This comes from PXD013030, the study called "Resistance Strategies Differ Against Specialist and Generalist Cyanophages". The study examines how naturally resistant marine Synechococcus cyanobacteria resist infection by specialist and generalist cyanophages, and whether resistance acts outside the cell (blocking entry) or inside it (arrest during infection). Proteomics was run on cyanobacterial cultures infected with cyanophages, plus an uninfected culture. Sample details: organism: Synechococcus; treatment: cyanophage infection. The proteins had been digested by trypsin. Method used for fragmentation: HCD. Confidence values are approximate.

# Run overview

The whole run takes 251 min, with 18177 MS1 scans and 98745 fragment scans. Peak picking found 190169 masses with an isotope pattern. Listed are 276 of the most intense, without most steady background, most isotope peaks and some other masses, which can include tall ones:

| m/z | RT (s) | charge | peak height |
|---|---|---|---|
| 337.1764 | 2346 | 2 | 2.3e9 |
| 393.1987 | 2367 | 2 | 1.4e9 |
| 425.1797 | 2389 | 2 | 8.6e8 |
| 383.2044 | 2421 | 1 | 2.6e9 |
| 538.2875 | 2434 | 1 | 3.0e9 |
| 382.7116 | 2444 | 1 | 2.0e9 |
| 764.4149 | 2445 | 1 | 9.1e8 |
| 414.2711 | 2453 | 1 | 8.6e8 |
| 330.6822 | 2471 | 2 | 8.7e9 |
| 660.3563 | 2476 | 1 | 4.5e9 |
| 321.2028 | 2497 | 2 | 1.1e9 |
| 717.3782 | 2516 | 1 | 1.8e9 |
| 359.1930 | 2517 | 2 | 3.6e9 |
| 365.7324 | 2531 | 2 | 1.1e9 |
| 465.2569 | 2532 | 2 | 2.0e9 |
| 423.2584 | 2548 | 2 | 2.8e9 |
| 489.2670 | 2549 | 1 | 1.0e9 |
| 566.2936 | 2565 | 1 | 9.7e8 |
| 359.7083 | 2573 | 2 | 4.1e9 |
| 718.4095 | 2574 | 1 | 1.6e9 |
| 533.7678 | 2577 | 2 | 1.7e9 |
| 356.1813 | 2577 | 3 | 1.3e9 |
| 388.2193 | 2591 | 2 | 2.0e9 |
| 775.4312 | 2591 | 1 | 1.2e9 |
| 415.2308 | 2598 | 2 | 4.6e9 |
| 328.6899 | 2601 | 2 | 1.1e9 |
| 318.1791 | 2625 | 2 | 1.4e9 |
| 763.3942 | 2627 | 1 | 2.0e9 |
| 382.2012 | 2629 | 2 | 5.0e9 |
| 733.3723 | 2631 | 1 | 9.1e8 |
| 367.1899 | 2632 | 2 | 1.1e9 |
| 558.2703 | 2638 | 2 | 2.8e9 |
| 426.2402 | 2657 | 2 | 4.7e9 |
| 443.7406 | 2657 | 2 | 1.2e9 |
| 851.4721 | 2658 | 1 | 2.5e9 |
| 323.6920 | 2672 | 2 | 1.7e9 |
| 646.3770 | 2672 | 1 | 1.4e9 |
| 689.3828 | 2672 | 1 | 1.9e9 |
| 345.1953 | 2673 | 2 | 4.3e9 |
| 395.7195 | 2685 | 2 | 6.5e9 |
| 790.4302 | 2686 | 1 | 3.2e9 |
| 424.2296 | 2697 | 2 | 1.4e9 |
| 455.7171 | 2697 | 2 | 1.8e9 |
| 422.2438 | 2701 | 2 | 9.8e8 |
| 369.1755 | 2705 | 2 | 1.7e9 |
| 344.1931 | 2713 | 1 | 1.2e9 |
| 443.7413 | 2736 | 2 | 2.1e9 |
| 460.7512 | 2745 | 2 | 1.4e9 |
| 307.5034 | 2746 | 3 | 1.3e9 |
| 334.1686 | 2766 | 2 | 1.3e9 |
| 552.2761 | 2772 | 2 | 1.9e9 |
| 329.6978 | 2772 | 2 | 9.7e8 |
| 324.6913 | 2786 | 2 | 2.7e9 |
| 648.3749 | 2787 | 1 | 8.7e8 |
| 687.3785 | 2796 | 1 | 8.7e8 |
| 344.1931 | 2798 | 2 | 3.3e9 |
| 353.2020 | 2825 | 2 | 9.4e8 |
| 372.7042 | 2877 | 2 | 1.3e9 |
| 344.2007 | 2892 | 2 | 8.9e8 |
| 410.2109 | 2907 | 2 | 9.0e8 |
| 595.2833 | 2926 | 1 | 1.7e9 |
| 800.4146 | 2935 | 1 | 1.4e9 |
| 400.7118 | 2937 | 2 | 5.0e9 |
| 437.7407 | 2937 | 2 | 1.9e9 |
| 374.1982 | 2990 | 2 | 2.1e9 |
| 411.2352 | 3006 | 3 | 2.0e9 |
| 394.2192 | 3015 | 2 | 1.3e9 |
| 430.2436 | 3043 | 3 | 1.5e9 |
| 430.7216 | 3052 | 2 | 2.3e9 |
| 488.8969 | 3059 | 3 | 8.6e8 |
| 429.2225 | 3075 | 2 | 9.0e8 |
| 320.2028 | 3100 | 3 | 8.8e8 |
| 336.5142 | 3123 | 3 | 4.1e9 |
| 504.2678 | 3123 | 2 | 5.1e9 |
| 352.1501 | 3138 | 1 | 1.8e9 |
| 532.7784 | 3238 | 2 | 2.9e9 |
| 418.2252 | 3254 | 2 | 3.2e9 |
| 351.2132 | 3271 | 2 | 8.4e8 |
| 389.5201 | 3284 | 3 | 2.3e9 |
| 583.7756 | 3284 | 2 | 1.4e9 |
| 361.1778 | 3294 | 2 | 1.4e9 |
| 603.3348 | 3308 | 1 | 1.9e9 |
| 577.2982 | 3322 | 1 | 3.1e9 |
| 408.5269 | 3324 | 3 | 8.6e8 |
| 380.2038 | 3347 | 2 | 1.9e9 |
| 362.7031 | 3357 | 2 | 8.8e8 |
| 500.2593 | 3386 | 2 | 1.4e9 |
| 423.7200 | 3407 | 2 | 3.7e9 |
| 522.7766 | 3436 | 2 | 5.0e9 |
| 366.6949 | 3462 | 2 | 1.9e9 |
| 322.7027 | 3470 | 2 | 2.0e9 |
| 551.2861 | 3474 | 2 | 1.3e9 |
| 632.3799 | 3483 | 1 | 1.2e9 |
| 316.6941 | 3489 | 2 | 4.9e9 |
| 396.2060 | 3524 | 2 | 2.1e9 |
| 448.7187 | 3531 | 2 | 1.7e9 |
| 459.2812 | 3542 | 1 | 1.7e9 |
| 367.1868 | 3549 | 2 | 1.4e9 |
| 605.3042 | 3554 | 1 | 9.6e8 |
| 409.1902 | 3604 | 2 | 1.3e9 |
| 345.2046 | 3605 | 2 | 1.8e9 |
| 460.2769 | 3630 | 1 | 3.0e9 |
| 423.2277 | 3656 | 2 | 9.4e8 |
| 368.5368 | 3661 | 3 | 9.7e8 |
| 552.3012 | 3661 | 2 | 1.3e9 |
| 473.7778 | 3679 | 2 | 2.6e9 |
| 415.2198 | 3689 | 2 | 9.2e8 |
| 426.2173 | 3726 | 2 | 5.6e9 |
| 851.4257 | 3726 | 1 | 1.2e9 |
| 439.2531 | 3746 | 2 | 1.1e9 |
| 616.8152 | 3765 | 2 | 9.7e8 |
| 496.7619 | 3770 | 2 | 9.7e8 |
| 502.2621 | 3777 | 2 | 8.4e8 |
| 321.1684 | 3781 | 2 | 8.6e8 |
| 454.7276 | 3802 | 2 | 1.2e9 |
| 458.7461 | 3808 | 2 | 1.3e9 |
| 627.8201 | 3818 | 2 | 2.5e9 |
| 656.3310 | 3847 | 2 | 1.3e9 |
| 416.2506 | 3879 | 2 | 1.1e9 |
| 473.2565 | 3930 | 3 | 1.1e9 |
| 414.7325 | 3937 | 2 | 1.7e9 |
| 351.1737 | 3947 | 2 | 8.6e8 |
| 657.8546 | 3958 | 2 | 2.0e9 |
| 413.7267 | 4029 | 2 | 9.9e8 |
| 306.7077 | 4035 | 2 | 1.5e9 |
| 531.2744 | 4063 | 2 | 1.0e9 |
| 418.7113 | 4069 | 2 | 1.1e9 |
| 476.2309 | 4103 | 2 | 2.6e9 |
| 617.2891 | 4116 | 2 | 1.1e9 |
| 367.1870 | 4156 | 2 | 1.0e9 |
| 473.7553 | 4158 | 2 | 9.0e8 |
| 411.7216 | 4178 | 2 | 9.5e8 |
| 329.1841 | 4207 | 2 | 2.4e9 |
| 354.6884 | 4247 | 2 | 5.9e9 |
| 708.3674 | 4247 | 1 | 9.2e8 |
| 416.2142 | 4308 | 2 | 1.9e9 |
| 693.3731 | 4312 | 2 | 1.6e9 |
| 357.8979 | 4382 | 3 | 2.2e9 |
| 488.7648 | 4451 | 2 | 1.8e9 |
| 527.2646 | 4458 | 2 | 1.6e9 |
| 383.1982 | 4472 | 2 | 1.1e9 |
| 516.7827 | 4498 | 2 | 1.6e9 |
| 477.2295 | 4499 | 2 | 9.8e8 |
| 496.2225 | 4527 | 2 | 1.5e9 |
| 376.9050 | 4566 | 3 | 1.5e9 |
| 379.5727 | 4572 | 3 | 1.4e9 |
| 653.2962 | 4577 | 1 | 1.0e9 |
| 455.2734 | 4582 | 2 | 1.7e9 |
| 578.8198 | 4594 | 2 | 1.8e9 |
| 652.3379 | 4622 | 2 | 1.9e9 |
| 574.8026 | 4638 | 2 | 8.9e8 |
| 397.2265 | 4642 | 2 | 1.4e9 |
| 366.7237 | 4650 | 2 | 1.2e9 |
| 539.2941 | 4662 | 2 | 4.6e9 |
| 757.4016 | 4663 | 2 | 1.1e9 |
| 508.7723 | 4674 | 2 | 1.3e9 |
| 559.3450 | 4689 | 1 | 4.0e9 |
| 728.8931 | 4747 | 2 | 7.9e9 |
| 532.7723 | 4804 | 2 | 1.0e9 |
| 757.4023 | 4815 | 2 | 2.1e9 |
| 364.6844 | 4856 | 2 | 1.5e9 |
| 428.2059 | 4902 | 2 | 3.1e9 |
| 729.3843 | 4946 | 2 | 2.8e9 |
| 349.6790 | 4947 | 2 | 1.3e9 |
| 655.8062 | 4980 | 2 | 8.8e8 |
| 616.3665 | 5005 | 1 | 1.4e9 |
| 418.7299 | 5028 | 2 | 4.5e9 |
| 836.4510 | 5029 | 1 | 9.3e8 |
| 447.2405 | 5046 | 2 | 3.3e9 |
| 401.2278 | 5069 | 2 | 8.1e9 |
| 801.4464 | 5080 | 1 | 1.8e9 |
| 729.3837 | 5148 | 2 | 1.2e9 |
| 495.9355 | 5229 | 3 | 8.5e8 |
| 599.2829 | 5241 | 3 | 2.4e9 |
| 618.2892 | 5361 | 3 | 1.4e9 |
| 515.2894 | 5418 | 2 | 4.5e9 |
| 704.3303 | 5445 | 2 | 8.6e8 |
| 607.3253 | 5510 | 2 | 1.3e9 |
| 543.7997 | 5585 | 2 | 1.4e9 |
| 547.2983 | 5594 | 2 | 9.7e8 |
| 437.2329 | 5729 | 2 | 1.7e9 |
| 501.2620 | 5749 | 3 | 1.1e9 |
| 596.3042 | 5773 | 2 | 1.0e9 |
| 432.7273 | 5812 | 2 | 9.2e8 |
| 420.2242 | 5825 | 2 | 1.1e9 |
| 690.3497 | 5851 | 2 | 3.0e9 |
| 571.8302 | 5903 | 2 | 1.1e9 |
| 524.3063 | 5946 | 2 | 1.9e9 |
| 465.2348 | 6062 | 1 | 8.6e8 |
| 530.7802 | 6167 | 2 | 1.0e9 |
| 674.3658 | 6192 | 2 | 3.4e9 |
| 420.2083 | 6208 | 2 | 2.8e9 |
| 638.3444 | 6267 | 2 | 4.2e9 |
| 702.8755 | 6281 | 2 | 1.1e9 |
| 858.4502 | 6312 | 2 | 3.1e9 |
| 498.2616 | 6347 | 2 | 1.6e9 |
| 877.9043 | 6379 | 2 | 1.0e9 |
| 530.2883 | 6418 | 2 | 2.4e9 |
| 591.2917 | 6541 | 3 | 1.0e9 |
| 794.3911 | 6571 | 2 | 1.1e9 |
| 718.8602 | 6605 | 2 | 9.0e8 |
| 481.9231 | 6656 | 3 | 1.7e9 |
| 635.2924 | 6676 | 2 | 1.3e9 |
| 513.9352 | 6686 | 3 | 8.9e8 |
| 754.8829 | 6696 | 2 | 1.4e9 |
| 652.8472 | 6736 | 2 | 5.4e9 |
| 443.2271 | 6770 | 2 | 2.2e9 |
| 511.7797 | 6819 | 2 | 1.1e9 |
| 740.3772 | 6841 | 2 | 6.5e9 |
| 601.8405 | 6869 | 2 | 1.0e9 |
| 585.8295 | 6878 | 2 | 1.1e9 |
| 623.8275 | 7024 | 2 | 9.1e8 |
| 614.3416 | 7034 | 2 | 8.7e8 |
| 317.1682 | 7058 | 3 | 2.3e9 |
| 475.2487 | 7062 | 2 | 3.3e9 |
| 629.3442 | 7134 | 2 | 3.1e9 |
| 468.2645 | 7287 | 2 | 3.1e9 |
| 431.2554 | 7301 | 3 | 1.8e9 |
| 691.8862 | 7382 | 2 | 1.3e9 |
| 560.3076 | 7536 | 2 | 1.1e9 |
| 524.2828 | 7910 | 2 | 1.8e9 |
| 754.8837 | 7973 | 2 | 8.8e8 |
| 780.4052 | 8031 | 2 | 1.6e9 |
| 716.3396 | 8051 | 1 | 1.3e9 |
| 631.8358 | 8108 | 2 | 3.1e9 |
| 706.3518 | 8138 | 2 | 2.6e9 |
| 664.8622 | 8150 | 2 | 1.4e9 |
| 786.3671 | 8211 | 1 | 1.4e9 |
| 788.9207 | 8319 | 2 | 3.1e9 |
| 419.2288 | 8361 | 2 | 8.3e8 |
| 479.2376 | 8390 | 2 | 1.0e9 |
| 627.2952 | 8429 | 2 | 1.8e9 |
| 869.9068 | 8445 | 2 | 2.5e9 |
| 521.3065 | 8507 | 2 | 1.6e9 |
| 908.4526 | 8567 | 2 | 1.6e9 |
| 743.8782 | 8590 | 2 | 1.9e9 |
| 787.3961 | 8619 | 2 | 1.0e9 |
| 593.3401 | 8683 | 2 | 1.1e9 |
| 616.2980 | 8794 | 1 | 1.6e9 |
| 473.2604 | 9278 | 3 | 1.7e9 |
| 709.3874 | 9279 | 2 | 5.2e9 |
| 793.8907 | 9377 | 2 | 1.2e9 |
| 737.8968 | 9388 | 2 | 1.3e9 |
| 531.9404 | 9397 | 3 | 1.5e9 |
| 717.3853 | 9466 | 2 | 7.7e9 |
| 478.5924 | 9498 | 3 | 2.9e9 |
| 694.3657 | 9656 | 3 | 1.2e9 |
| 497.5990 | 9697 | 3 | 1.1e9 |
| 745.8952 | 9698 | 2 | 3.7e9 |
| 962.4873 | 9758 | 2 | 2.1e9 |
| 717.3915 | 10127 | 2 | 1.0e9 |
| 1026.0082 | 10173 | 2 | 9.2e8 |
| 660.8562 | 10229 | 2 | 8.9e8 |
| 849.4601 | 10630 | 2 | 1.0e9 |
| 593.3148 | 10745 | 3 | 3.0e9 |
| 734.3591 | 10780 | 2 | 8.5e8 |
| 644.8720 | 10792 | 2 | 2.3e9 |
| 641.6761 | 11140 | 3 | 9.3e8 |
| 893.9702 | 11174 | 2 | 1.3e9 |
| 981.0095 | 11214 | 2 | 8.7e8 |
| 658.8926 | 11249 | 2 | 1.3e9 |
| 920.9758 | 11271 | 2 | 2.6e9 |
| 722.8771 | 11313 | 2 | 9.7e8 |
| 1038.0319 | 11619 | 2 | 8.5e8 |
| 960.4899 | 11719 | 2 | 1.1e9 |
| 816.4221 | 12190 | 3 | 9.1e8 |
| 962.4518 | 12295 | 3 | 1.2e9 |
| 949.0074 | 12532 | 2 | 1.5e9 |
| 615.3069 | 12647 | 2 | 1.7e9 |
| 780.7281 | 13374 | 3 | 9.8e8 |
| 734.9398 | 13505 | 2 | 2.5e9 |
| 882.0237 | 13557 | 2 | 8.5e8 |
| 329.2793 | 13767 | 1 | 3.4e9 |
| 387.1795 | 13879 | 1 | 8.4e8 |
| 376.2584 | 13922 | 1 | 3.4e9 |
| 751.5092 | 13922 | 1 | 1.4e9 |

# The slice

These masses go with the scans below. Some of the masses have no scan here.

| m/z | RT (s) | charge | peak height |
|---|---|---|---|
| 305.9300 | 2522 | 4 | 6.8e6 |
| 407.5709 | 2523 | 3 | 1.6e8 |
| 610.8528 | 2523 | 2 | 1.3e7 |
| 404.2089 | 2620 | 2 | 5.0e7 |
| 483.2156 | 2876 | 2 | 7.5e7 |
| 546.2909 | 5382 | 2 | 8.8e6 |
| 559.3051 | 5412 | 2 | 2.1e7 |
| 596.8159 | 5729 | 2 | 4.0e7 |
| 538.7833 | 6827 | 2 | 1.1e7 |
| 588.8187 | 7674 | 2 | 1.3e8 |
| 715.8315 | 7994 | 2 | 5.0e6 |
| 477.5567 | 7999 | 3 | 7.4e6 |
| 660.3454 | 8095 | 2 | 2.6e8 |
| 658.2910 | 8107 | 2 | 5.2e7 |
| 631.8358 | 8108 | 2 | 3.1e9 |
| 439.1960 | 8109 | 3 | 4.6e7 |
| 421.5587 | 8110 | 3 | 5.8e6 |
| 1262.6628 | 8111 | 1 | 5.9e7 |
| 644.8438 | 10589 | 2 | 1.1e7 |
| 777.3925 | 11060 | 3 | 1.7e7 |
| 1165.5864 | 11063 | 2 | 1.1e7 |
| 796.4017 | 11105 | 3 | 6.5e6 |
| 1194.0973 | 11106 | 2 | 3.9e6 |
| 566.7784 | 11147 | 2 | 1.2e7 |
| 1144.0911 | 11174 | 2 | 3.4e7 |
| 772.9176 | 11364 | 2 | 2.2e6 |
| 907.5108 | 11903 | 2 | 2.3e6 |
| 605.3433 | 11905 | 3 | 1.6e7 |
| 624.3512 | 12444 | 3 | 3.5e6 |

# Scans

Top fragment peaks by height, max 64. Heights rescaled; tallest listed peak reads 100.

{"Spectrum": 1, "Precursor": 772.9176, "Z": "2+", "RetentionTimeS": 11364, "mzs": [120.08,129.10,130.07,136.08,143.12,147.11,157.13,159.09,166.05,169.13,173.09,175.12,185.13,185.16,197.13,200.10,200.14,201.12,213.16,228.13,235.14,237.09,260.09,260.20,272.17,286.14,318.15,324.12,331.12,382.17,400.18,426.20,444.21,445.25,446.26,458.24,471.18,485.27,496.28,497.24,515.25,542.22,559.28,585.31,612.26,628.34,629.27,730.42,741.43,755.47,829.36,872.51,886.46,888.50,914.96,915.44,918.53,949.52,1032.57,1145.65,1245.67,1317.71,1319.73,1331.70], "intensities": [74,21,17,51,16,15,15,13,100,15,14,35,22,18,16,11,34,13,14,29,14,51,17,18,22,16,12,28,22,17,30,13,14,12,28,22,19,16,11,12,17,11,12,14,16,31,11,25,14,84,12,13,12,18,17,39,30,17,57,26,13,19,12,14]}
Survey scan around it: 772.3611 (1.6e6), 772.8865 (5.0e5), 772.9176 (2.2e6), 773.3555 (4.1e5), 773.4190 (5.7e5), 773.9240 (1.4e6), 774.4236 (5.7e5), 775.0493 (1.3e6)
Best match: GGLGDINYPLVADLK - near certain
Fragment matches:
755.47 y(7)
1032.57 y(9)
136.08 Y immonium
200.14 a(3)
400.18 b(5)
918.53 y(8)
228.13 b(3)
446.26 y(4)
1145.65 y(10)
129.10 y(1)-18
1317.71 y(12)
260.20 y(2)
382.17 b(5)-18
286.14 LGD internal
147.11 y(1)
496.28 PLVAD internal

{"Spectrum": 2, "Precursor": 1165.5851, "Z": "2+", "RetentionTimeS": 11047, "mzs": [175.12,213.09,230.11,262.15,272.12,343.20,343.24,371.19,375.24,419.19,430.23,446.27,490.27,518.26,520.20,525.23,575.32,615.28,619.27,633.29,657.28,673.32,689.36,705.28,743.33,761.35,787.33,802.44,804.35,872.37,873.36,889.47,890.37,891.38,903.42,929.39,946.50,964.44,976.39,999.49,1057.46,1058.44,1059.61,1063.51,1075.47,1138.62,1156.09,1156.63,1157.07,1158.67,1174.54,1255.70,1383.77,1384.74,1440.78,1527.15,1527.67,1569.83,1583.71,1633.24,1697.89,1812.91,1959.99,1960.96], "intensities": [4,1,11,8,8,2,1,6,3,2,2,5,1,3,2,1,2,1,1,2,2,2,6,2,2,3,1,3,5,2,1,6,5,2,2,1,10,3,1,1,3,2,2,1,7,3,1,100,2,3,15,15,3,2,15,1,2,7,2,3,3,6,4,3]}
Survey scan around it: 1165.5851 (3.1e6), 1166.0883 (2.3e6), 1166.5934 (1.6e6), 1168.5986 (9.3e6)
Best match: GDVVFDQEGQVPLGSINEAISR - near certain
Fragment matches:
1156.63 y(11)
1255.70 y(12)
1174.54 b(11)
1440.78 y(14)
946.50 y(9)
262.15 y(2)
272.12 b(3)
1075.47 b(10)
1569.83 y(15)
689.36 y(6)
371.19 b(4)
1812.91 y(17)
889.47 y(8)
446.27 y(4)
175.12 y(1)
1959.99 y(18)
1383.77 y(13)
518.26 b(5)
1697.89 y(16)
802.44 y(7)
375.24 y(3)
761.35 b(7)
1057.46 b(10)-18
1138.62 y(11)-18
633.29 b(6)
520.20 FDQE internal
872.37 b(8)-18
575.32 y(5)
1157.07 precursor-17^2
1058.44 b(10)-17
343.20 a(4)
873.36 b(8)-17
929.39 b(9)-18
615.28 b(6)-18

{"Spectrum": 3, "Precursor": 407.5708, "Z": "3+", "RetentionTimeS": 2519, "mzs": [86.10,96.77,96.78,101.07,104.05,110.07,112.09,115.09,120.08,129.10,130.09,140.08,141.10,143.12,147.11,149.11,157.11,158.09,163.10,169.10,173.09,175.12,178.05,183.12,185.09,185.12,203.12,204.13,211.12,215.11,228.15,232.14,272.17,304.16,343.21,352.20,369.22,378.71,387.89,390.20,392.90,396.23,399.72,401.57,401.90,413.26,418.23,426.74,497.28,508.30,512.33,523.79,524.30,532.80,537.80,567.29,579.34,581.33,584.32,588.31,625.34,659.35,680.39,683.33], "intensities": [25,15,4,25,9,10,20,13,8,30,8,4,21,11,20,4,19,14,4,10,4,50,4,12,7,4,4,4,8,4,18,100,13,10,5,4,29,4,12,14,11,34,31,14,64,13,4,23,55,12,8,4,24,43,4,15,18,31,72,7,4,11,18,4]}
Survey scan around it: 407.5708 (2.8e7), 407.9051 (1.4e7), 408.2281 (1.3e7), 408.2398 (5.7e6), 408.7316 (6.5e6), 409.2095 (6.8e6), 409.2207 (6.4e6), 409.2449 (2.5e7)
Best match: RAPAQTARPPR - near certain
Fragment matches:
401.90 precursor-17^3
497.28 y(9)^2
175.12 y(1)
532.80 y(10)^2
396.23 b(4)
369.22 y(3)
101.07 Q immonium
524.30 b(5)
426.74 b(8)^2
141.10 AP-28 internal
112.09 R-17 immonium
157.11 y(1)-18
680.39 y(6)-17
579.34 y(5)-17
228.15 b(2)
158.09 y(1)-17
401.57 precursor-18^3
272.17 y(2)
508.30 y(4)-17
169.10 AP internal
211.12 b(2)-17
163.10 b(3)^2
185.12 y(3)^2
523.79 b(10)^2
352.20 y(3)-17
625.34 b(6)
418.23 b(8)-17^2
173.09 TA internal

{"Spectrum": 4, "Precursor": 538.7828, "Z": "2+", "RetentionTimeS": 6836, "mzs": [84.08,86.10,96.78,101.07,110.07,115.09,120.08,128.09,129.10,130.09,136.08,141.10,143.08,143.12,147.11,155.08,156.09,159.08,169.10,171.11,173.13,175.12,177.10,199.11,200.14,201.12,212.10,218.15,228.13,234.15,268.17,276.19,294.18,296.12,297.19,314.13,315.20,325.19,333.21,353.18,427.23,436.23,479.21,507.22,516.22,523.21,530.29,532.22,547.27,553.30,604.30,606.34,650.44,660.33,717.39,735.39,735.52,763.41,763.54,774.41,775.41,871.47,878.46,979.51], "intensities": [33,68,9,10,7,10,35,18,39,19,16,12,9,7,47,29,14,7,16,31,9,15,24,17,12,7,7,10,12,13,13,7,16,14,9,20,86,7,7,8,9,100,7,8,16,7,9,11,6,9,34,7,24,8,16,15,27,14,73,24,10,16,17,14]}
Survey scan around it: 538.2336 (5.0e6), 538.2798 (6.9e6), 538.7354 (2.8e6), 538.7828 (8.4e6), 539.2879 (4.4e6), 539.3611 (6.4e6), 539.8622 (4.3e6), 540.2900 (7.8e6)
Best match: PTDPLGYVSK - near certain
Fragment matches:
315.20 y(3)-18
86.10 L/I immonium
147.11 y(1)
129.10 y(1)-18
84.08 K-17 immonium
171.11 a(2)
314.13 b(3)
130.09 y(1)-17
199.11 b(2)
878.46 y(8)
136.08 Y immonium
979.51 y(9)
296.12 b(3)-18
268.17 PLG internal
234.15 y(2)
553.30 y(5)
333.21 y(3)

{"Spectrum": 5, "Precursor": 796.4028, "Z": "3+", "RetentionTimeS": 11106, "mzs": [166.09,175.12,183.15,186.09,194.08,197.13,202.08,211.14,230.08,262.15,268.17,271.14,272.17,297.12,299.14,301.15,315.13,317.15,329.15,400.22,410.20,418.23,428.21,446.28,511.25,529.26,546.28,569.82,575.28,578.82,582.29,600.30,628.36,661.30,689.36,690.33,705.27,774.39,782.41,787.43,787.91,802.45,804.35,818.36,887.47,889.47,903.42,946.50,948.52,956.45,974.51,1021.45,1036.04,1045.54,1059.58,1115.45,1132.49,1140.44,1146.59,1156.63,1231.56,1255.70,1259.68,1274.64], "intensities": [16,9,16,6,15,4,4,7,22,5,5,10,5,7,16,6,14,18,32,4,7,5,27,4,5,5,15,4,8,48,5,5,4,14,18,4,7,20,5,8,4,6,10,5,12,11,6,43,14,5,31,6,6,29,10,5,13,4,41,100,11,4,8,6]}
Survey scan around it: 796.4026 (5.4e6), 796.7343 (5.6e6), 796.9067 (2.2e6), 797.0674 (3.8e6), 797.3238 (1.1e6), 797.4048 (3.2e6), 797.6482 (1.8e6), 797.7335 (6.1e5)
Best match: (cam)-GDVVFDQEGQVPLGSINEAISR - toss-up or GD(cam)VVFDQEGQVPLGSINEAISR - long shot
Positional isomers that this scan does not fully resolve.
Fragment matches, assuming the first:
1156.63 y(11)
578.82 y(11)^2
946.50 y(9)
329.15 b(3)
428.21 b(4)
230.08 b(2)
689.36 y(6)
183.15 PL-28 internal
315.13 QEG internal
1132.49 b(10)
1231.56 b(11)
889.47 y(8)
1059.58 y(10)
175.12 y(1)
575.28 b(5)
410.20 b(4)-18
211.14 PL internal
297.12 QEG-18 internal
802.45 y(7)
301.15 a(3)
186.09 GQ internal
818.36 b(7)
262.15 y(2)
1115.45 b(10)-17
268.17 PLG internal
1255.70 y(12)
569.82 y(11)-18^2
628.36 y(12)^2
400.22 a(4)
202.08 a(2)
197.13 VP internal

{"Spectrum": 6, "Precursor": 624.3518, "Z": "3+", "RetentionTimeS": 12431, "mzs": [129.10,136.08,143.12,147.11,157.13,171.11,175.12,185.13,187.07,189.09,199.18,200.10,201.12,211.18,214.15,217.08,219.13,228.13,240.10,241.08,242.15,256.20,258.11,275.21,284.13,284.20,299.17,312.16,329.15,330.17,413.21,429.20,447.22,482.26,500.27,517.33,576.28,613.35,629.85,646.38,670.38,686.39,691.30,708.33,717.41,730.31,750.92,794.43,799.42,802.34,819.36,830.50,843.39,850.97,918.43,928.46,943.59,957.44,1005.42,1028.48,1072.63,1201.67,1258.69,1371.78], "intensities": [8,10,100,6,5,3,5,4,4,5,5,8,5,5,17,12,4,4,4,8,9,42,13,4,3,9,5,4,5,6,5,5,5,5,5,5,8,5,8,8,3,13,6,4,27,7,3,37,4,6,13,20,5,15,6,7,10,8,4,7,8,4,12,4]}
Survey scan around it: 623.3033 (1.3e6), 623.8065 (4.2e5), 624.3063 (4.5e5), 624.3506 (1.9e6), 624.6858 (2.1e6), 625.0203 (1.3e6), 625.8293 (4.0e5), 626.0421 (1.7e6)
Best match: (cam)-ILSELGEELLAEELKK - very likely
Fragment matches:
143.12 a(1)
256.20 a(2)
794.43 y(14)^2
717.41 y(6)
830.50 y(7)
850.97 y(15)^2
686.39 y(12)^2
1258.69 y(11)
217.08 SE internal
943.59 y(8)
284.20 b(2)
1072.63 y(9)
646.38 y(5)
129.10 y(1)-18
629.85 y(11)^2
928.46 b(8)
147.11 y(1)
330.17 LSE internal
500.27 b(4)
517.33 y(4)
157.13 LA-28 internal
189.09 SE-28 internal
201.12 LS internal
482.26 b(4)-18
429.20 ELGE internal
613.35 b(5)
275.21 y(2)
187.07 GE internal
1201.67 y(10)
185.13 LA internal
312.16 LSE-18 internal
799.42 b(7)
1371.78 y(12)
750.92 y(13)^2
171.11 b(1)
670.38 b(6)

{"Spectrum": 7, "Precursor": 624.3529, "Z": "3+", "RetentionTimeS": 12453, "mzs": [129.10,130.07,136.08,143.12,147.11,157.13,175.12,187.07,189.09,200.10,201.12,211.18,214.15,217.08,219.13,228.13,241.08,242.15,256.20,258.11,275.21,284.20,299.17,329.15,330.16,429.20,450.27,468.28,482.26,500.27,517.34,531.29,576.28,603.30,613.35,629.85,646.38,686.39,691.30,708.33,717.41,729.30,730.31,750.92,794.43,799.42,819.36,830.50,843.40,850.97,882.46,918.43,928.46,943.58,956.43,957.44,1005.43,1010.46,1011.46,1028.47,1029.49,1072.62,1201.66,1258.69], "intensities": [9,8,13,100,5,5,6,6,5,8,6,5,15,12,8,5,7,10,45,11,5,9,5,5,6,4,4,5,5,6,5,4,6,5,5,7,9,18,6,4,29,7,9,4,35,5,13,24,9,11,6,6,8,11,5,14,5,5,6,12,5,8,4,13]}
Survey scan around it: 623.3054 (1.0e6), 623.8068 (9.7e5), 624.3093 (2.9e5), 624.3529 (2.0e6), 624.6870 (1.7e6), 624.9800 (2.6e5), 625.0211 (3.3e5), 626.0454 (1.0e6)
Same precursor as scan 6 and at about the same time. The peaks in common include that scan's y(9), y(10), y(11), y(11)^2, y(12)^2, y(13)^2, y(14)^2 and y(15)^2.
Best match: (cam)-ILSELGEELLAEELKK - very likely
Fragment matches:
143.12 a(1)
256.20 a(2)
794.43 y(14)^2
717.41 y(6)
830.50 y(7)
686.39 y(12)^2
1258.69 y(11)
217.08 SE internal
850.97 y(15)^2
943.58 y(8)
284.20 b(2)
129.10 y(1)-18
646.38 y(5)
1072.62 y(9)
928.46 b(8)
629.85 y(11)^2
500.27 b(4)
330.16 LSE internal
187.07 GE internal
201.12 LS internal
147.11 y(1)
517.34 y(4)
613.35 b(5)
799.42 b(7)
189.09 SE-28 internal
482.26 b(4)-18
275.21 y(2)
429.20 ELGE internal
1201.66 y(10)
750.92 y(13)^2

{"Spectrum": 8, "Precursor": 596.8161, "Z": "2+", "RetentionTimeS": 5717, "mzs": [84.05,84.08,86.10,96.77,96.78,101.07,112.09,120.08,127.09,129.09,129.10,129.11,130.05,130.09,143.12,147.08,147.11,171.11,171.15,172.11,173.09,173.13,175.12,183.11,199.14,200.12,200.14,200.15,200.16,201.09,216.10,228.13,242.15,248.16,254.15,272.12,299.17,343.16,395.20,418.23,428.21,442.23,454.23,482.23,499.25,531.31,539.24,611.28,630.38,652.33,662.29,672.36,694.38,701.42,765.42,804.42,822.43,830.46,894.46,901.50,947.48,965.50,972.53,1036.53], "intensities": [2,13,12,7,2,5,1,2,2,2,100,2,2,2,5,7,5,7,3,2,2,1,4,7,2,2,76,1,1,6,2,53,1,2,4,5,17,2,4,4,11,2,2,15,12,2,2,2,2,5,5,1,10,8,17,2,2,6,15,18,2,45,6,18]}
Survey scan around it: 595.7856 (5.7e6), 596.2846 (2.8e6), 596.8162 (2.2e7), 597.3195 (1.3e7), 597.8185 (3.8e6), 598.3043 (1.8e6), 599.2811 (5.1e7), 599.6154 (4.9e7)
Best match: (cam)-VAAEAVLSM(ox)TK - very likely
Fragment matches:
129.10 a(1)
200.14 a(2)
228.13 b(2)
965.50 y(9)
901.50 y(9)-64
1036.53 y(10)
765.42 y(7)
299.17 b(3)
894.46 y(8)
482.23 y(4)
84.08 K-17 immonium
86.10 L/I immonium
499.25 b(5)
428.21 b(4)
694.38 y(6)
701.42 y(7)-64
171.11 AV internal
201.09 AE internal
830.46 y(8)-64
972.53 y(10)-64
272.12 AAE internal
147.11 y(1)
143.12 AV-28 internal
395.20 y(3)
418.23 y(4)-64
531.31 y(5)-64
630.38 y(6)-64
173.09 AE-28 internal
248.16 y(2)
84.05 E-18 immonium
343.16 AAEA internal
947.48 y(9)-18
130.09 y(1)-17

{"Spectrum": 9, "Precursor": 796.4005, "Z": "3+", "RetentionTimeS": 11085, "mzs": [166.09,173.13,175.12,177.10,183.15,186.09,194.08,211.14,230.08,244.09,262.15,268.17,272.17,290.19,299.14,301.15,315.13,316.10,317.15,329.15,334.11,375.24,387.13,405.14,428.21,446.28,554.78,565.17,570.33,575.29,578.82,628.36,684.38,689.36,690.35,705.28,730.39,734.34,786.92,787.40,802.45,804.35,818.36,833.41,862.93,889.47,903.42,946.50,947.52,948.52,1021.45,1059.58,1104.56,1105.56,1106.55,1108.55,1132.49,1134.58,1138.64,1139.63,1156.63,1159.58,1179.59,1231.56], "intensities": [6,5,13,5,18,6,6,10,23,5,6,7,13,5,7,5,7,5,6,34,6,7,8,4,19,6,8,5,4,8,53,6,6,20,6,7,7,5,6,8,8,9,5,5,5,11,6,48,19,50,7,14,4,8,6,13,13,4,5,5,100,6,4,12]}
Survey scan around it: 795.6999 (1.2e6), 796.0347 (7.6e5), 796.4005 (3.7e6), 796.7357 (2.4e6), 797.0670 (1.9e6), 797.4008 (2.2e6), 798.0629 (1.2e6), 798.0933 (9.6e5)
Against scan 2, this peptide measures about 57.02 Da heavier. Shared peaks include scan 2's y(2), y(3), y(4), y(6), y(7), y(8), y(9) and y(11). Moved by the same mass: that scan's b(3) to 329.15, b(4) to 428.21, b(7) to 818.36, b(10) to 1132.49, b(11) to 1231.56.
Best match: (cam)-GDVVFDQEGQVPLGSINEAISR - toss-up or GD(cam)VVFDQEGQVPLGSINEAISR - long shot
Positional isomers that this scan does not fully resolve.
Fragment matches, assuming the first:
1156.63 y(11)
578.82 y(11)^2
946.50 y(9)
329.15 b(3)
230.08 b(2)
689.36 y(6)
428.21 b(4)
183.15 PL-28 internal
1059.58 y(10)
175.12 y(1)
1132.49 b(10)
1231.56 b(11)
889.47 y(8)
211.14 PL internal
802.45 y(7)
268.17 PLG internal
375.24 y(3)
315.13 QEG internal
262.15 y(2)
628.36 y(12)^2
186.09 GQ internal
446.28 y(4)
818.36 b(7)
301.15 a(3)
244.09 DQ internal

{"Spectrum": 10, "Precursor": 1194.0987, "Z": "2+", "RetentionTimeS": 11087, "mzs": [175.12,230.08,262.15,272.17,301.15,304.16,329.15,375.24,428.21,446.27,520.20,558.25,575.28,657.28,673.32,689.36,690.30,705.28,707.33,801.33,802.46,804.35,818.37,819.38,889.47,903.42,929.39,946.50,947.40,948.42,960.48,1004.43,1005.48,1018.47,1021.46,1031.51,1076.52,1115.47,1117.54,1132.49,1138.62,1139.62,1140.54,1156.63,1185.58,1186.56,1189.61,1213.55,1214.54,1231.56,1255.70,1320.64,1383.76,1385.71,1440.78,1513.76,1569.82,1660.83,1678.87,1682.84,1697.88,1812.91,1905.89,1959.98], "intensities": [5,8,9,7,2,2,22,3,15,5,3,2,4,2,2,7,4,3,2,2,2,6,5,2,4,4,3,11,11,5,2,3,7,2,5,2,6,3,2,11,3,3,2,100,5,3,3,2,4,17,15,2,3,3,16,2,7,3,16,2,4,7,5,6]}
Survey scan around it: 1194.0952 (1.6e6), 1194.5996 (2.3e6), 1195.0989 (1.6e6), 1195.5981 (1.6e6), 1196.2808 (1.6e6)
Compared with scan 2, the neutral mass is about 57.03 Da heavier. Recurring here: scan 2's y(9), y(11), y(12), y(13), y(14), y(15), y(16) and y(18). Moved by the same mass: that scan's b(3) to 329.15, b(4) to 428.21, b(5) to 575.28, b(7) to 818.37, b(10) to 1132.49.
Best match: (cam)-GDVVFDQEGQVPLGSINEAISR - toss-up or GD(cam)VVFDQEGQVPLGSINEAISR - long shot
Positional isomers that this scan does not fully resolve.
Fragment matches, assuming the first:
1156.63 y(11)
329.15 b(3)
1231.56 b(11)
1440.78 y(14)
1255.70 y(12)
428.21 b(4)
946.50 y(9)
1132.49 b(10)
262.15 y(2)
230.08 b(2)
689.36 y(6)
1569.82 y(15)
1959.98 y(18)
446.27 y(4)
175.12 y(1)
818.37 b(7)
1185.58 precursor-17^2
575.28 b(5)
889.47 y(8)
1697.88 y(16)
1214.54 b(11)-17
375.24 y(3)
1115.47 b(10)-17
1383.76 y(13)
1004.43 b(9)
1139.62 y(11)-18 isotope
520.20 FDQE internal
1138.62 y(11)-18
929.39 b(8)-18
1213.55 b(11)-18
301.15 a(3)

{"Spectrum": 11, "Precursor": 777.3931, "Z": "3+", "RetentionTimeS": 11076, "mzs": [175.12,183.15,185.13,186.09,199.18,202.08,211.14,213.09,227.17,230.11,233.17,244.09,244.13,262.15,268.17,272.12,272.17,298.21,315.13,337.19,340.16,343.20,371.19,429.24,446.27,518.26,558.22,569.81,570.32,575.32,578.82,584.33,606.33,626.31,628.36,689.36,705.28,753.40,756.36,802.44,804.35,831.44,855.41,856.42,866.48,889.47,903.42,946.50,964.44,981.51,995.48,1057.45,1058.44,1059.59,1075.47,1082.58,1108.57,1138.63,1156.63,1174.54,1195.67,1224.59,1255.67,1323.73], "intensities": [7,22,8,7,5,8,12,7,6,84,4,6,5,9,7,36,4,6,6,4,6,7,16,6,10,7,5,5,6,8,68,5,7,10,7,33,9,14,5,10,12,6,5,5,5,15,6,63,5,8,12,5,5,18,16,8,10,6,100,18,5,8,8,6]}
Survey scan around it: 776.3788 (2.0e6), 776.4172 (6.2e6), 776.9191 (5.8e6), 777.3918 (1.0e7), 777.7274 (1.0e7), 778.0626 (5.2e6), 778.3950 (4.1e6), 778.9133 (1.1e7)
Same neutral mass as scan 2, in a different charge state and at about the same time. Recurring here: scan 2's y(2), y(4), y(5), y(6), y(7), y(8), y(9) and y(11).
Best match: GDVVFDQEGQVPLGSINEAISR - near certain
Fragment matches:
1156.63 y(11)
578.82 y(11)^2
946.50 y(9)
272.12 b(3)
689.36 y(6)
183.15 PL-28 internal
1174.54 b(11)
1059.59 y(10)
371.19 b(4)
1075.47 b(10)
889.47 y(8)
211.14 PL internal
446.27 y(4)
802.44 y(7)
262.15 y(2)
575.32 y(5)
185.13 AI internal
268.17 PLG internal
186.09 GQ internal
343.20 a(4)
518.26 b(5)
175.12 y(1)
628.36 y(12)^2
244.09 DQ internal
315.13 QEG internal
1138.63 y(11)-18
570.32 y(11)-18^2 isotope
569.81 y(11)-18^2
1057.45 b(10)-18
244.13 a(3)
1058.44 b(10)-17

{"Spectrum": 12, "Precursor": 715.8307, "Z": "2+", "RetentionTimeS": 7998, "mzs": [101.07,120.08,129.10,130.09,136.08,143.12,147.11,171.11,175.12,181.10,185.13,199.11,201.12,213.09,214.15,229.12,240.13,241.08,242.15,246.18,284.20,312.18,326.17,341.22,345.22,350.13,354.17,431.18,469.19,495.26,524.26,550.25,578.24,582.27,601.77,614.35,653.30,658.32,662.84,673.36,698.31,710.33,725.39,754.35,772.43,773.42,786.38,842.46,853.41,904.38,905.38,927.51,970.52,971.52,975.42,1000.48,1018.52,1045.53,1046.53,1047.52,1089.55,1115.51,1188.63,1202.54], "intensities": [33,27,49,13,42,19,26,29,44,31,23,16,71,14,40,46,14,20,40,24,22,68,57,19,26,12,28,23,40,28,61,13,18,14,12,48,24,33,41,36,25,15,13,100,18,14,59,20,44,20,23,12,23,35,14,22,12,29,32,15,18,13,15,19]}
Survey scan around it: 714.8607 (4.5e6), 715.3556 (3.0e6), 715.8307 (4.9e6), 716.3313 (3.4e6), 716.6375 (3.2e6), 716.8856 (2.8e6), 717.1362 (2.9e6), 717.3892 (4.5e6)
Best match: DLSDFVTEPDHR - near certain
Fragment matches:
754.35 y(6)
201.12 a(2)
312.18 y(2)
524.26 y(4)
229.12 b(2)
175.12 y(1)
853.41 y(7)
658.32 y(11)^2
120.08 F immonium
653.30 y(5)
431.18 b(4)
1000.48 y(8)
1202.54 y(10)
578.24 b(5)
1115.51 y(9)
550.25 a(5)
601.77 y(10)^2
350.13 SDF internal

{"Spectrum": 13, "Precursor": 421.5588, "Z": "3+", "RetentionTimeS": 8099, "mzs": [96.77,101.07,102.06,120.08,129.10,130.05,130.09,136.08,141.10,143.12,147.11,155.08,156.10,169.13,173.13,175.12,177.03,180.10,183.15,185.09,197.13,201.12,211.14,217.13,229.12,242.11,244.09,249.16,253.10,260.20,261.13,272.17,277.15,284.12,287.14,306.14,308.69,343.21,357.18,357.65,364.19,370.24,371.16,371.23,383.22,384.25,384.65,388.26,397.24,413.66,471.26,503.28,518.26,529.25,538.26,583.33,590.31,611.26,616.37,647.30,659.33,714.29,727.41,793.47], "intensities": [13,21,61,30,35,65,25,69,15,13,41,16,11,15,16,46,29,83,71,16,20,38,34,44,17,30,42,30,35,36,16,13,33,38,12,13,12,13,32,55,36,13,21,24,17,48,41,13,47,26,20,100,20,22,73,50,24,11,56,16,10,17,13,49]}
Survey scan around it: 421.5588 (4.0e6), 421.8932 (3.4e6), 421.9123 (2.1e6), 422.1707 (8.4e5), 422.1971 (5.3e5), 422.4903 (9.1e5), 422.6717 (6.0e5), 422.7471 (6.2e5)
Best match: YLSPGELDQIK - near certain
Fragment matches:
503.28 y(4)
136.08 Y immonium
102.06 E immonium
616.37 y(5)
147.11 y(1)
284.12 PGE internal
364.19 b(3)
260.20 y(2)
129.10 y(1)-18
277.15 b(2)
357.18 LDQ internal
249.16 a(2)
242.11 SPG internal
130.09 y(1)-17
371.23 y(3)-17
101.07 Q immonium
371.16 SPGE internal
518.26 b(5)
647.30 b(6)
370.24 y(3)-18
388.26 y(3)
308.69 y(5)^2

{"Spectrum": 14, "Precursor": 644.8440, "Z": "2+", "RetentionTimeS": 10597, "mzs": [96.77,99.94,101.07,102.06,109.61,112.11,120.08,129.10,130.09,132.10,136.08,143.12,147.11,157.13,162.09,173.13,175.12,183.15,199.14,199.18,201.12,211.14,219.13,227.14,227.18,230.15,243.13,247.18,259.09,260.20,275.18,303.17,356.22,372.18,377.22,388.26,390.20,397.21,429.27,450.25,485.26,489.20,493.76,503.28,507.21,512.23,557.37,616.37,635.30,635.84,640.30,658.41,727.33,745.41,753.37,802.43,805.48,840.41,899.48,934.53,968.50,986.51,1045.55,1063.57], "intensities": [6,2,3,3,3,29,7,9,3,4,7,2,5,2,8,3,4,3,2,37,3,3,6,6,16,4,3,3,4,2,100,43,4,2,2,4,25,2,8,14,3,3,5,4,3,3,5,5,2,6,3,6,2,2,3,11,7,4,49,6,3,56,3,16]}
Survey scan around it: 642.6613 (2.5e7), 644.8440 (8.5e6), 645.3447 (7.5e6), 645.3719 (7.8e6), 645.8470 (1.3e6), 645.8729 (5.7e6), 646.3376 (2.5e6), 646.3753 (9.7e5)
Against scan 13, the neutral mass is about 26.02 Da heavier. Shared peaks include scan 13's y(1), y(2), y(3), y(4) and y(5). Shifted by that mass: that scan's b(2) to 303.17, b(3) to 390.20.
Best match: (+26)-YLSPGELDQIK - likely
Fragment matches:
275.18 a(2)
986.51 y(9)
899.48 y(8)
303.17 b(2)
390.20 b(3)
450.25 y(8)^2
802.43 y(7)
129.10 y(1)-18
162.09 a(1)
136.08 Y immonium
635.84 precursor-18^2
147.11 y(1)
616.37 y(5)
493.76 y(9)^2
503.28 y(4)
388.26 y(3)
201.12 LS internal
173.13 LS-28 internal
243.13 EL internal
640.30 PGELDQ internal
968.50 y(9)-18
101.07 Q immonium
512.23 PGELD internal
130.09 y(1)-17
102.06 E immonium
745.41 y(6)
397.21 PGEL internal
260.20 y(2)

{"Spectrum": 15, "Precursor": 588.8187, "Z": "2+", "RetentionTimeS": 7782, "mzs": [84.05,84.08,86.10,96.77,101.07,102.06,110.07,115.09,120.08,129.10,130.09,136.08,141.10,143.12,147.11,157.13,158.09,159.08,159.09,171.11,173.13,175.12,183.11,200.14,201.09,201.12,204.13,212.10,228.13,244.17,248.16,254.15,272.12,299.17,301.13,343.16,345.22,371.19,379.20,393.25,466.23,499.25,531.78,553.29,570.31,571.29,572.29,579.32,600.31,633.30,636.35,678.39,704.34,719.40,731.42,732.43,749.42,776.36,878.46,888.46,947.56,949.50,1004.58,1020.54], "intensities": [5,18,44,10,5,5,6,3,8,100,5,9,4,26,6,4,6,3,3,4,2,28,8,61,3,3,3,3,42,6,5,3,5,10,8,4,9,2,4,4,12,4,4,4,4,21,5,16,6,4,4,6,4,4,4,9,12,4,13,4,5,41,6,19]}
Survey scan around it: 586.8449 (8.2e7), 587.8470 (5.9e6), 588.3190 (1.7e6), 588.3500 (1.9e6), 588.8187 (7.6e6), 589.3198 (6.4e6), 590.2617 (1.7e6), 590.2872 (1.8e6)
Compared with scan 8, the neutral mass is about 15.99 Da lighter. Recurring here: that scan's b(2), b(3), b(5), y(1) and y(2). Shifted by that mass: that scan's y(3) to 379.20, y(4) to 466.23, y(6) to 678.39, y(7) to 749.42, y(8) to 878.46.
Best match: (cam)-VAAEAVLSMTK - likely
Fragment matches:
129.10 a(1)
200.14 a(2)
86.10 L/I immonium
228.13 b(2)
949.50 y(9)
143.12 AV-28 internal
1020.54 y(10)
84.08 K-17 immonium
579.32 y(5)
878.46 y(8)
466.23 y(4)
749.42 y(7)
299.17 b(3)
183.11 LS-18 internal
678.39 y(6)
147.11 y(1)
84.05 E-18 immonium
102.06 E immonium
248.16 y(2)
130.09 y(1)-17
272.12 AAE internal
379.20 y(3)
499.25 b(5)
171.11 AV internal
343.16 AAEA internal
201.09 AE internal
201.12 LS internal
173.13 LS-28 internal
371.19 AEAV internal

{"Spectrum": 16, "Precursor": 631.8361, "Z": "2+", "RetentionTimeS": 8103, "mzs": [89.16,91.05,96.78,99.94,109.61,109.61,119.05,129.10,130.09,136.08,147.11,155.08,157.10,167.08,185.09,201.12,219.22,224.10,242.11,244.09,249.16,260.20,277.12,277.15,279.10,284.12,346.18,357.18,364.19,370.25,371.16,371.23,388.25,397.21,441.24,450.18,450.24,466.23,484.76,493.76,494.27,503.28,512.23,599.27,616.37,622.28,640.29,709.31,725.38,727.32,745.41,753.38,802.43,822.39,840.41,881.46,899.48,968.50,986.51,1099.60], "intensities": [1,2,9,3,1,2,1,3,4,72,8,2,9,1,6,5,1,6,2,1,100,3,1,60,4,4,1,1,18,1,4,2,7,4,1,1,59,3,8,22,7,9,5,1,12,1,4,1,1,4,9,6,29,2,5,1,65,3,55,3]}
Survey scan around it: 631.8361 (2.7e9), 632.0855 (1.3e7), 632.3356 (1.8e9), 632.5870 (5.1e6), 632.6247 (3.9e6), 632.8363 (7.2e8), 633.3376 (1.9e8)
Same neutral mass as scan 13, at another charge and at about the same time. The peaks in common include that scan's b(2), b(3), y(1), y(2), y(3), y(4) and y(5).
Best match: YLSPGELDQIK - near certain
Fragment matches:
249.16 a(2)
136.08 Y immonium
899.48 y(8)
277.15 b(2)
450.24 y(8)^2
986.51 y(9)
802.43 y(7)
493.76 y(9)^2
364.19 b(3)
616.37 y(5)
157.10 SP-28 internal
745.41 y(6)
503.28 y(4)
147.11 y(1)
484.76 y(9)-18^2
388.25 y(3)
185.09 SP internal
224.10 SPG-18 internal
512.23 PGELD internal
201.12 LS internal
371.16 SPGE internal
284.12 PGE internal
640.29 PGELDQ internal
130.09 y(1)-17
397.21 PGEL internal
260.20 y(2)
129.10 y(1)-18
1099.60 y(10)
968.50 y(9)-18
155.08 PG internal
371.23 y(3)-17
242.11 SPG internal
346.18 b(3)-18
357.18 LDQ internal
370.25 y(3)-18
881.46 y(8)-18
441.24 y(8)-18^2
167.08 SP-18 internal
244.09 DQ internal

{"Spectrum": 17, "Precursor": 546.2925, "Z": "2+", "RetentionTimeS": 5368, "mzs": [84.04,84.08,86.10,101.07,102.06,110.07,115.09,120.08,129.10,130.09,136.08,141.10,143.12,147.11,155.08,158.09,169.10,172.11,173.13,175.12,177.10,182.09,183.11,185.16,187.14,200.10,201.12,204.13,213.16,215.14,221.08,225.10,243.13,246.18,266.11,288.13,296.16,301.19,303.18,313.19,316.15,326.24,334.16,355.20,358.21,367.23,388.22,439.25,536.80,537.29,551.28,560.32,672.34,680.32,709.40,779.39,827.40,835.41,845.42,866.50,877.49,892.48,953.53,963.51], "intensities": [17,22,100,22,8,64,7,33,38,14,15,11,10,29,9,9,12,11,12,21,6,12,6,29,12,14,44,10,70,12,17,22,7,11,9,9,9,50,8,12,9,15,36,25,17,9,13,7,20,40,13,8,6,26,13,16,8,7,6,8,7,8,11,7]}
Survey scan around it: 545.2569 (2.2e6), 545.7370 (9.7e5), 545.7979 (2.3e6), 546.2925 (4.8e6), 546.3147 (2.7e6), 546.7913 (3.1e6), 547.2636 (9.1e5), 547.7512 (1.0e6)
Best match: QALVEYSPGK - near certain
Fragment matches:
86.10 L/I immonium
301.19 y(3)
537.29 precursor-18^2
129.10 y(1)-18
147.11 y(1)
680.32 y(6)
101.07 a(1)
84.08 K-17 immonium
84.04 E-18 immonium
779.39 y(7)
136.08 Y immonium
200.10 b(2)
130.09 y(1)-17
388.22 y(4)
551.28 y(5)
313.19 b(3)
182.09 b(2)-18
172.11 a(2)
204.13 y(2)
296.16 b(3)-17
892.48 y(8)
102.06 E immonium
963.51 y(9)

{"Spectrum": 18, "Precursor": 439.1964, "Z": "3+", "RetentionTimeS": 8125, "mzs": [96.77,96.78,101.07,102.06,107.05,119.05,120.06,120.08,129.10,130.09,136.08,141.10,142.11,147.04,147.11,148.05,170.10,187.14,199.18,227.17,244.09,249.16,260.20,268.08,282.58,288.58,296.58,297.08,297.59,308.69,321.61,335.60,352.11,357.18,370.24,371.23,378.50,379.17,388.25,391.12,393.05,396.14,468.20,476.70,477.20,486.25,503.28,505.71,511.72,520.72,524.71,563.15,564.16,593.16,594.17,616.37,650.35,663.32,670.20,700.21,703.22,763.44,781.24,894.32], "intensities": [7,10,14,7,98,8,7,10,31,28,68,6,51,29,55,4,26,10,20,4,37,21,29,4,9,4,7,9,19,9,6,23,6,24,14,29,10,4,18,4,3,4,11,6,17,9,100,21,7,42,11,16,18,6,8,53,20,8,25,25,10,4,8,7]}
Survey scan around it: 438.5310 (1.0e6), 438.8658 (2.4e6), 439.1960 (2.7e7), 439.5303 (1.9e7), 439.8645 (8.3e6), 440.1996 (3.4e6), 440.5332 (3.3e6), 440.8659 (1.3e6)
Compared with scan 16, the neutral mass is about 52.91 Da heavier. Shared peaks include that scan's y(1), y(2), y(3), y(4) and y(5). Shifted by that mass, divided by the ion's charge: scan 16's y(8)^2 to 476.70.
Best match: YLSPGELDQIK and an iron(III) ion in place of three protons (+52.911 Da), position not fixed by the fragments - very likely
Fragment matches:
503.28 y(4)
136.08 Y immonium
147.11 y(1)
616.37 y(5)
129.10 y(1)-18
260.20 y(2)
371.23 y(3)-17
130.09 y(1)-17
700.21 b(6)
357.18 LDQ internal
249.16 a(2)
388.25 y(3)
101.07 Q immonium
370.24 y(3)-18
486.25 y(4)-17
308.69 y(5)^2
476.70 y(8)^2

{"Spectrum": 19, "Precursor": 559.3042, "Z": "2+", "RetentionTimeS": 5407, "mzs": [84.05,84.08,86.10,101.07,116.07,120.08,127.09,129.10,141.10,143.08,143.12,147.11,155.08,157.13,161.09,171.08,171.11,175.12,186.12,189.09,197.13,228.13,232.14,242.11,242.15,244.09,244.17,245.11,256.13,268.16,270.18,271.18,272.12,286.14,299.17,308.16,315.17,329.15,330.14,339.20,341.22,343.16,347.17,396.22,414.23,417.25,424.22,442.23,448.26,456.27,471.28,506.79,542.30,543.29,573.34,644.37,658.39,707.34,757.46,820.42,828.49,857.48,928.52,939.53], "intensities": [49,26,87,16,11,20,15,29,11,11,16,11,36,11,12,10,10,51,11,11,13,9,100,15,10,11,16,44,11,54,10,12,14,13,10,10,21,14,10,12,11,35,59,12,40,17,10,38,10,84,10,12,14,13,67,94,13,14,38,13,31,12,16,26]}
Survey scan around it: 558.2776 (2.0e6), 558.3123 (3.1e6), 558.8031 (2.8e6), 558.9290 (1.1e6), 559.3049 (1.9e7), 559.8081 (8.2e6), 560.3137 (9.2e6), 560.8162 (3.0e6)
Best match: STAAQQLELR picked at isotope +1 - likely
Fragment matches:
86.10 L/I immonium
175.12 y(1)
84.05 E-18 immonium
417.25 y(3)
101.07 Q immonium
928.52 y(8)
242.11 b(3)-18
658.39 y(5)
271.18 y(2)-17
857.48 y(7)
161.09 a(2)
189.09 b(2)
171.08 b(2)-18

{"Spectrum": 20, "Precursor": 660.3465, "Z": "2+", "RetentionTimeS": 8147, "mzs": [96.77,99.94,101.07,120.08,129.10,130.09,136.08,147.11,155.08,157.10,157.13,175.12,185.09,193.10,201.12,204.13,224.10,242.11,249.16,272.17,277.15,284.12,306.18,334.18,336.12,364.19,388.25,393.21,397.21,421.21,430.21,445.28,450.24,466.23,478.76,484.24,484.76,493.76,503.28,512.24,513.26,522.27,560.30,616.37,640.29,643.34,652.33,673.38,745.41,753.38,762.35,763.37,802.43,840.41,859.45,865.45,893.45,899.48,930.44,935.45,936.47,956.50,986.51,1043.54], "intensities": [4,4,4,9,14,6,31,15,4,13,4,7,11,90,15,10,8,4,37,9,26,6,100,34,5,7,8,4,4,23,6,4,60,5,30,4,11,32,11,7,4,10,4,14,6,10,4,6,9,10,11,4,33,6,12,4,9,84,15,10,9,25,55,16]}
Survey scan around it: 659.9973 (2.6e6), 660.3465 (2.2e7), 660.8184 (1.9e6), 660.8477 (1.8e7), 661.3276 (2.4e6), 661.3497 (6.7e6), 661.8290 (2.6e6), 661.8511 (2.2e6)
Relative to scan 16, this peptide measures about 57.02 Da heavier. Recurring here: that scan's y(4), y(5), y(6), y(7), y(8), y(8)^2, y(9) and y(9)^2. Shifted by that mass: scan 16's b(2) to 334.18, b(3) to 421.21.
Best match: (cam)-YLSPGELDQIK - likely
Fragment matches:
306.18 a(2)
193.10 a(1)
899.48 y(8)
450.24 y(8)^2
986.51 y(9)
334.18 b(2)
802.43 y(7)
493.76 y(9)^2
136.08 Y immonium
421.21 b(3)
147.11 y(1)
201.12 LS internal
616.37 y(5)
129.10 y(1)-18
157.10 SP-28 internal
185.09 SP internal
484.76 y(9)-18^2
503.28 y(4)
745.41 y(6)
224.10 SPG-18 internal
388.25 y(3)
512.24 PGELD internal
130.09 y(1)-17
284.12 PGE internal
640.29 PGELDQ internal
242.11 SPG internal
397.21 PGEL internal
101.07 Q immonium
155.08 PG internal
393.21 a(3)

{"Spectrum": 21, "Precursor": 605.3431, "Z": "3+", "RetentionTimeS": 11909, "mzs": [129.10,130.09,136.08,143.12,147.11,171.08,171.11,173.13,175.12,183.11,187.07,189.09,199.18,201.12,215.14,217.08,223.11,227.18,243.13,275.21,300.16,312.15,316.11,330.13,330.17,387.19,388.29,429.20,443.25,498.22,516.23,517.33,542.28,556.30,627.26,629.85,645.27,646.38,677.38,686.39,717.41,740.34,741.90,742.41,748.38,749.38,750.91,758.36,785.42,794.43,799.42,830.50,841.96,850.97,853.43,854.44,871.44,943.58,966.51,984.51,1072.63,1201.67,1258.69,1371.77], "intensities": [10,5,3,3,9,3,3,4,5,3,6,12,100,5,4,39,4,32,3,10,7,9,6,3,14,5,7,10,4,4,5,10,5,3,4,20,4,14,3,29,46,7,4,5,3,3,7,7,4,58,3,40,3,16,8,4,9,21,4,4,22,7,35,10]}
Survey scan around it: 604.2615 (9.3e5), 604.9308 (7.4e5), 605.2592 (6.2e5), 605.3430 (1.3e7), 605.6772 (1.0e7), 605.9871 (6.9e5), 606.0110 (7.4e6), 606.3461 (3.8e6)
Compared with scan 6, this peptide measures about 57.03 Da lighter. Shared peaks include scan 6's y(10), y(11), y(11)^2, y(12), y(12)^2, y(13)^2, y(14)^2 and y(15)^2. Moved by the same mass: scan 6's b(2) to 227.18, b(4) to 443.25, b(8) to 871.44.
Best match: ILSELGEELLAEELKK - near certain
Fragment matches:
199.18 a(2)
794.43 y(14)^2
717.41 y(6)
830.50 y(7)
217.08 SE internal
1258.69 y(11)
227.18 b(2)
686.39 y(12)^2
1072.63 y(9)
943.58 y(8)
629.85 y(11)^2
850.97 y(15)^2
330.17 LSE internal
646.38 y(5)
189.09 SE-28 internal
275.21 y(2)
1371.77 y(12)
517.33 y(4)
429.20 ELGE internal
129.10 y(1)-18
147.11 y(1)
871.44 b(8)
312.15 LSE-18 internal
853.43 b(8)-18
750.91 y(13)^2
1201.67 y(10)
300.16 ELG internal
388.29 y(3)
316.11 GEE internal
187.07 GE internal
387.19 SELG internal
130.09 y(1)-17
201.12 LS internal
742.41 y(13)-18^2 isotope
215.14 EL-28 internal
785.42 y(14)-18^2
443.25 b(4)
966.51 b(9)-18
741.90 y(13)-18^2
173.13 LS-28 internal
171.11 LG internal
243.13 EL internal
183.11 LS-18 internal
841.96 y(15)-18^2
677.38 y(12)-18^2
330.13 AEE internal
143.12 LG-28 internal

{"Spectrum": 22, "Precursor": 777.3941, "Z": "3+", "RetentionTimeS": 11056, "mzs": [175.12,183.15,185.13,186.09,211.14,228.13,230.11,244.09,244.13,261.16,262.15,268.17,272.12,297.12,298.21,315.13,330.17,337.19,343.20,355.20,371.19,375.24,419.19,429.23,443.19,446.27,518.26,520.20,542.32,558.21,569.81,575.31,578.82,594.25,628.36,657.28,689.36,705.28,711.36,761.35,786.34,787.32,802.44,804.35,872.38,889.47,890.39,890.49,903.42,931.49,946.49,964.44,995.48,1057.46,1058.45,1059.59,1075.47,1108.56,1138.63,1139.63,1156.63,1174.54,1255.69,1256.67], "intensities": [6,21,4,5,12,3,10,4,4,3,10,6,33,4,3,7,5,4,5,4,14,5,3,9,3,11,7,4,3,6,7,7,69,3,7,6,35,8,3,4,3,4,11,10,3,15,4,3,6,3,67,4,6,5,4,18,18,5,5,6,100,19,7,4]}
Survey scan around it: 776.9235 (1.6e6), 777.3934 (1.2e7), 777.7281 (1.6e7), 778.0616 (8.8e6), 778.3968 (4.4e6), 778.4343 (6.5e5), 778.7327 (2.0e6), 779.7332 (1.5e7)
The same precursor as scan 11 and at about the same time. The peaks in common include scan 11's y(6), y(7), y(8), y(9), y(10), y(11), y(11)^2 and y(12)^2.
Best match: GDVVFDQEGQVPLGSINEAISR - near certain
Fragment matches:
1156.63 y(11)
578.82 y(11)^2
946.49 y(9)
689.36 y(6)
272.12 b(3)
183.15 PL-28 internal
1174.54 b(11)
1075.47 b(10)
1059.59 y(10)
889.47 y(8)
371.19 b(4)
211.14 PL internal
446.27 y(4)
802.44 y(7)
262.15 y(2)
575.31 y(5)
315.13 QEG internal
628.36 y(12)^2
1255.69 y(12)
569.81 y(11)-18^2
518.26 b(5)
268.17 PLG internal
1139.63 y(11)-18 isotope
175.12 y(1)
186.09 GQ internal
343.20 a(4)
1138.63 y(11)-18
1057.46 b(10)-18
375.24 y(3)
244.13 a(3)
185.13 AI internal
355.20 PLGS internal
297.12 QEG-18 internal
244.09 DQ internal
520.20 FDQE internal
761.35 b(7)
890.39 b(8)
443.19 QEGQ internal
872.38 b(8)-18
228.13 QV internal

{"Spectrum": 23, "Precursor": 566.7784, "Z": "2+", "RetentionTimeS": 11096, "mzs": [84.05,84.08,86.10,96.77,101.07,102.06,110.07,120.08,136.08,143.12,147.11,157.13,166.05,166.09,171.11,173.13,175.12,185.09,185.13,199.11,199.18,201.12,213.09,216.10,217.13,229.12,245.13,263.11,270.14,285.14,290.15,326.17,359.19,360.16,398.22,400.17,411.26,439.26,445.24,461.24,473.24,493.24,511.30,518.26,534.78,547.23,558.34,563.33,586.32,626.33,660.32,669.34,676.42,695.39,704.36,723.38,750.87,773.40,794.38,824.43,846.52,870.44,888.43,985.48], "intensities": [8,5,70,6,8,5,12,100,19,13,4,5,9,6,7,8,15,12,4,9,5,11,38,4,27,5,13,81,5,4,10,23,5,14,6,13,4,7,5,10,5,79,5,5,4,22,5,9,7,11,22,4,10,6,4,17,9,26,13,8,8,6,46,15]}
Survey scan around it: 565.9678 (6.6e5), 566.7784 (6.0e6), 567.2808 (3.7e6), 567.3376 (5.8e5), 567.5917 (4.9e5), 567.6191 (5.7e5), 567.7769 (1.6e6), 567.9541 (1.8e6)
Best match: FPDLLFHPM(ox) - near certain
Fragment matches:
120.08 F immonium
263.11 y(2)
493.24 y(8)^2
86.10 L/I immonium
888.43 y(7)
213.09 PD internal
217.13 a(2)
773.40 y(6)
326.17 PDL internal
547.23 y(4)
660.32 y(5)
723.38 PDLLFH internal
985.48 y(8)
360.16 b(3)
245.13 b(2)
400.17 y(3)
110.07 H immonium
185.09 PD-28 internal
201.12 DL-28 internal
461.24 y(8)-64^2
199.11 y(2)-64
166.05 y(1)
824.43 y(7)-64
439.26 PDLL internal
586.32 b(5)
398.22 LFH internal
445.24 a(4)
229.12 DL internal
511.30 LLFH internal
473.24 b(4)
102.06 y(1)-64
534.78 precursor-64^2
285.14 FH internal

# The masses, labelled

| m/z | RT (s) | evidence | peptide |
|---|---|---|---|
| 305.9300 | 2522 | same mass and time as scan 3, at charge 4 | RAPAQTARPPR |
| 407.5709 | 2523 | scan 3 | RAPAQTARPPR |
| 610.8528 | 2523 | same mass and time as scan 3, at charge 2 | RAPAQTARPPR |
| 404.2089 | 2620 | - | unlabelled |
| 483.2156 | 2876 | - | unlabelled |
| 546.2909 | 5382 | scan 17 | QALVEYSPGK |
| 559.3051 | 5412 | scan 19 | STAAQQLELR picked at isotope +1 (uncertain) |
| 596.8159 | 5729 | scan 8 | (cam)-VAAEAVLSM(ox)TK |
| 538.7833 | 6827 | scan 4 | PTDPLGYVSK |
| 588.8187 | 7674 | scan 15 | (cam)-VAAEAVLSMTK (uncertain) |
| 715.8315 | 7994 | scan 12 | DLSDFVTEPDHR |
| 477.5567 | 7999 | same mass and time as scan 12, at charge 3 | DLSDFVTEPDHR |
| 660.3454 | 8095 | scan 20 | (cam)-YLSPGELDQIK (uncertain) |
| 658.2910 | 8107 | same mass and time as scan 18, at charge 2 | YLSPGELDQIK + an iron(III) ion in place of three protons (+52.911 Da) (site open) |
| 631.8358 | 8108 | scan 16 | YLSPGELDQIK |
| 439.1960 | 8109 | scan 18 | YLSPGELDQIK plus an iron(III) ion in place of three protons (+52.911 Da), site not determined |
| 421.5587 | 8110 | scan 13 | YLSPGELDQIK |
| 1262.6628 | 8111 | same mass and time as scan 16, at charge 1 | YLSPGELDQIK |
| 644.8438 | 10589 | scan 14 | (+26)-YLSPGELDQIK (uncertain) |
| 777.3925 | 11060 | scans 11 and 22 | GDVVFDQEGQVPLGSINEAISR |
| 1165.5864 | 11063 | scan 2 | GDVVFDQEGQVPLGSINEAISR |
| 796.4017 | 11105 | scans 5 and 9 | (cam)-GDVVFDQEGQVPLGSINEAISR (uncertain) |
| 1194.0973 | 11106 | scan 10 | (cam)-GDVVFDQEGQVPLGSINEAISR (uncertain) |
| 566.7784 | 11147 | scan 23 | FPDLLFHPM(ox) |
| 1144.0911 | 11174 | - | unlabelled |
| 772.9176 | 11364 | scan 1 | GGLGDINYPLVADLK |
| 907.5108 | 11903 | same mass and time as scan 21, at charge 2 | ILSELGEELLAEELKK |
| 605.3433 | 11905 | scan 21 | ILSELGEELLAEELKK |
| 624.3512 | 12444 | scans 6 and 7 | (cam)-ILSELGEELLAEELKK |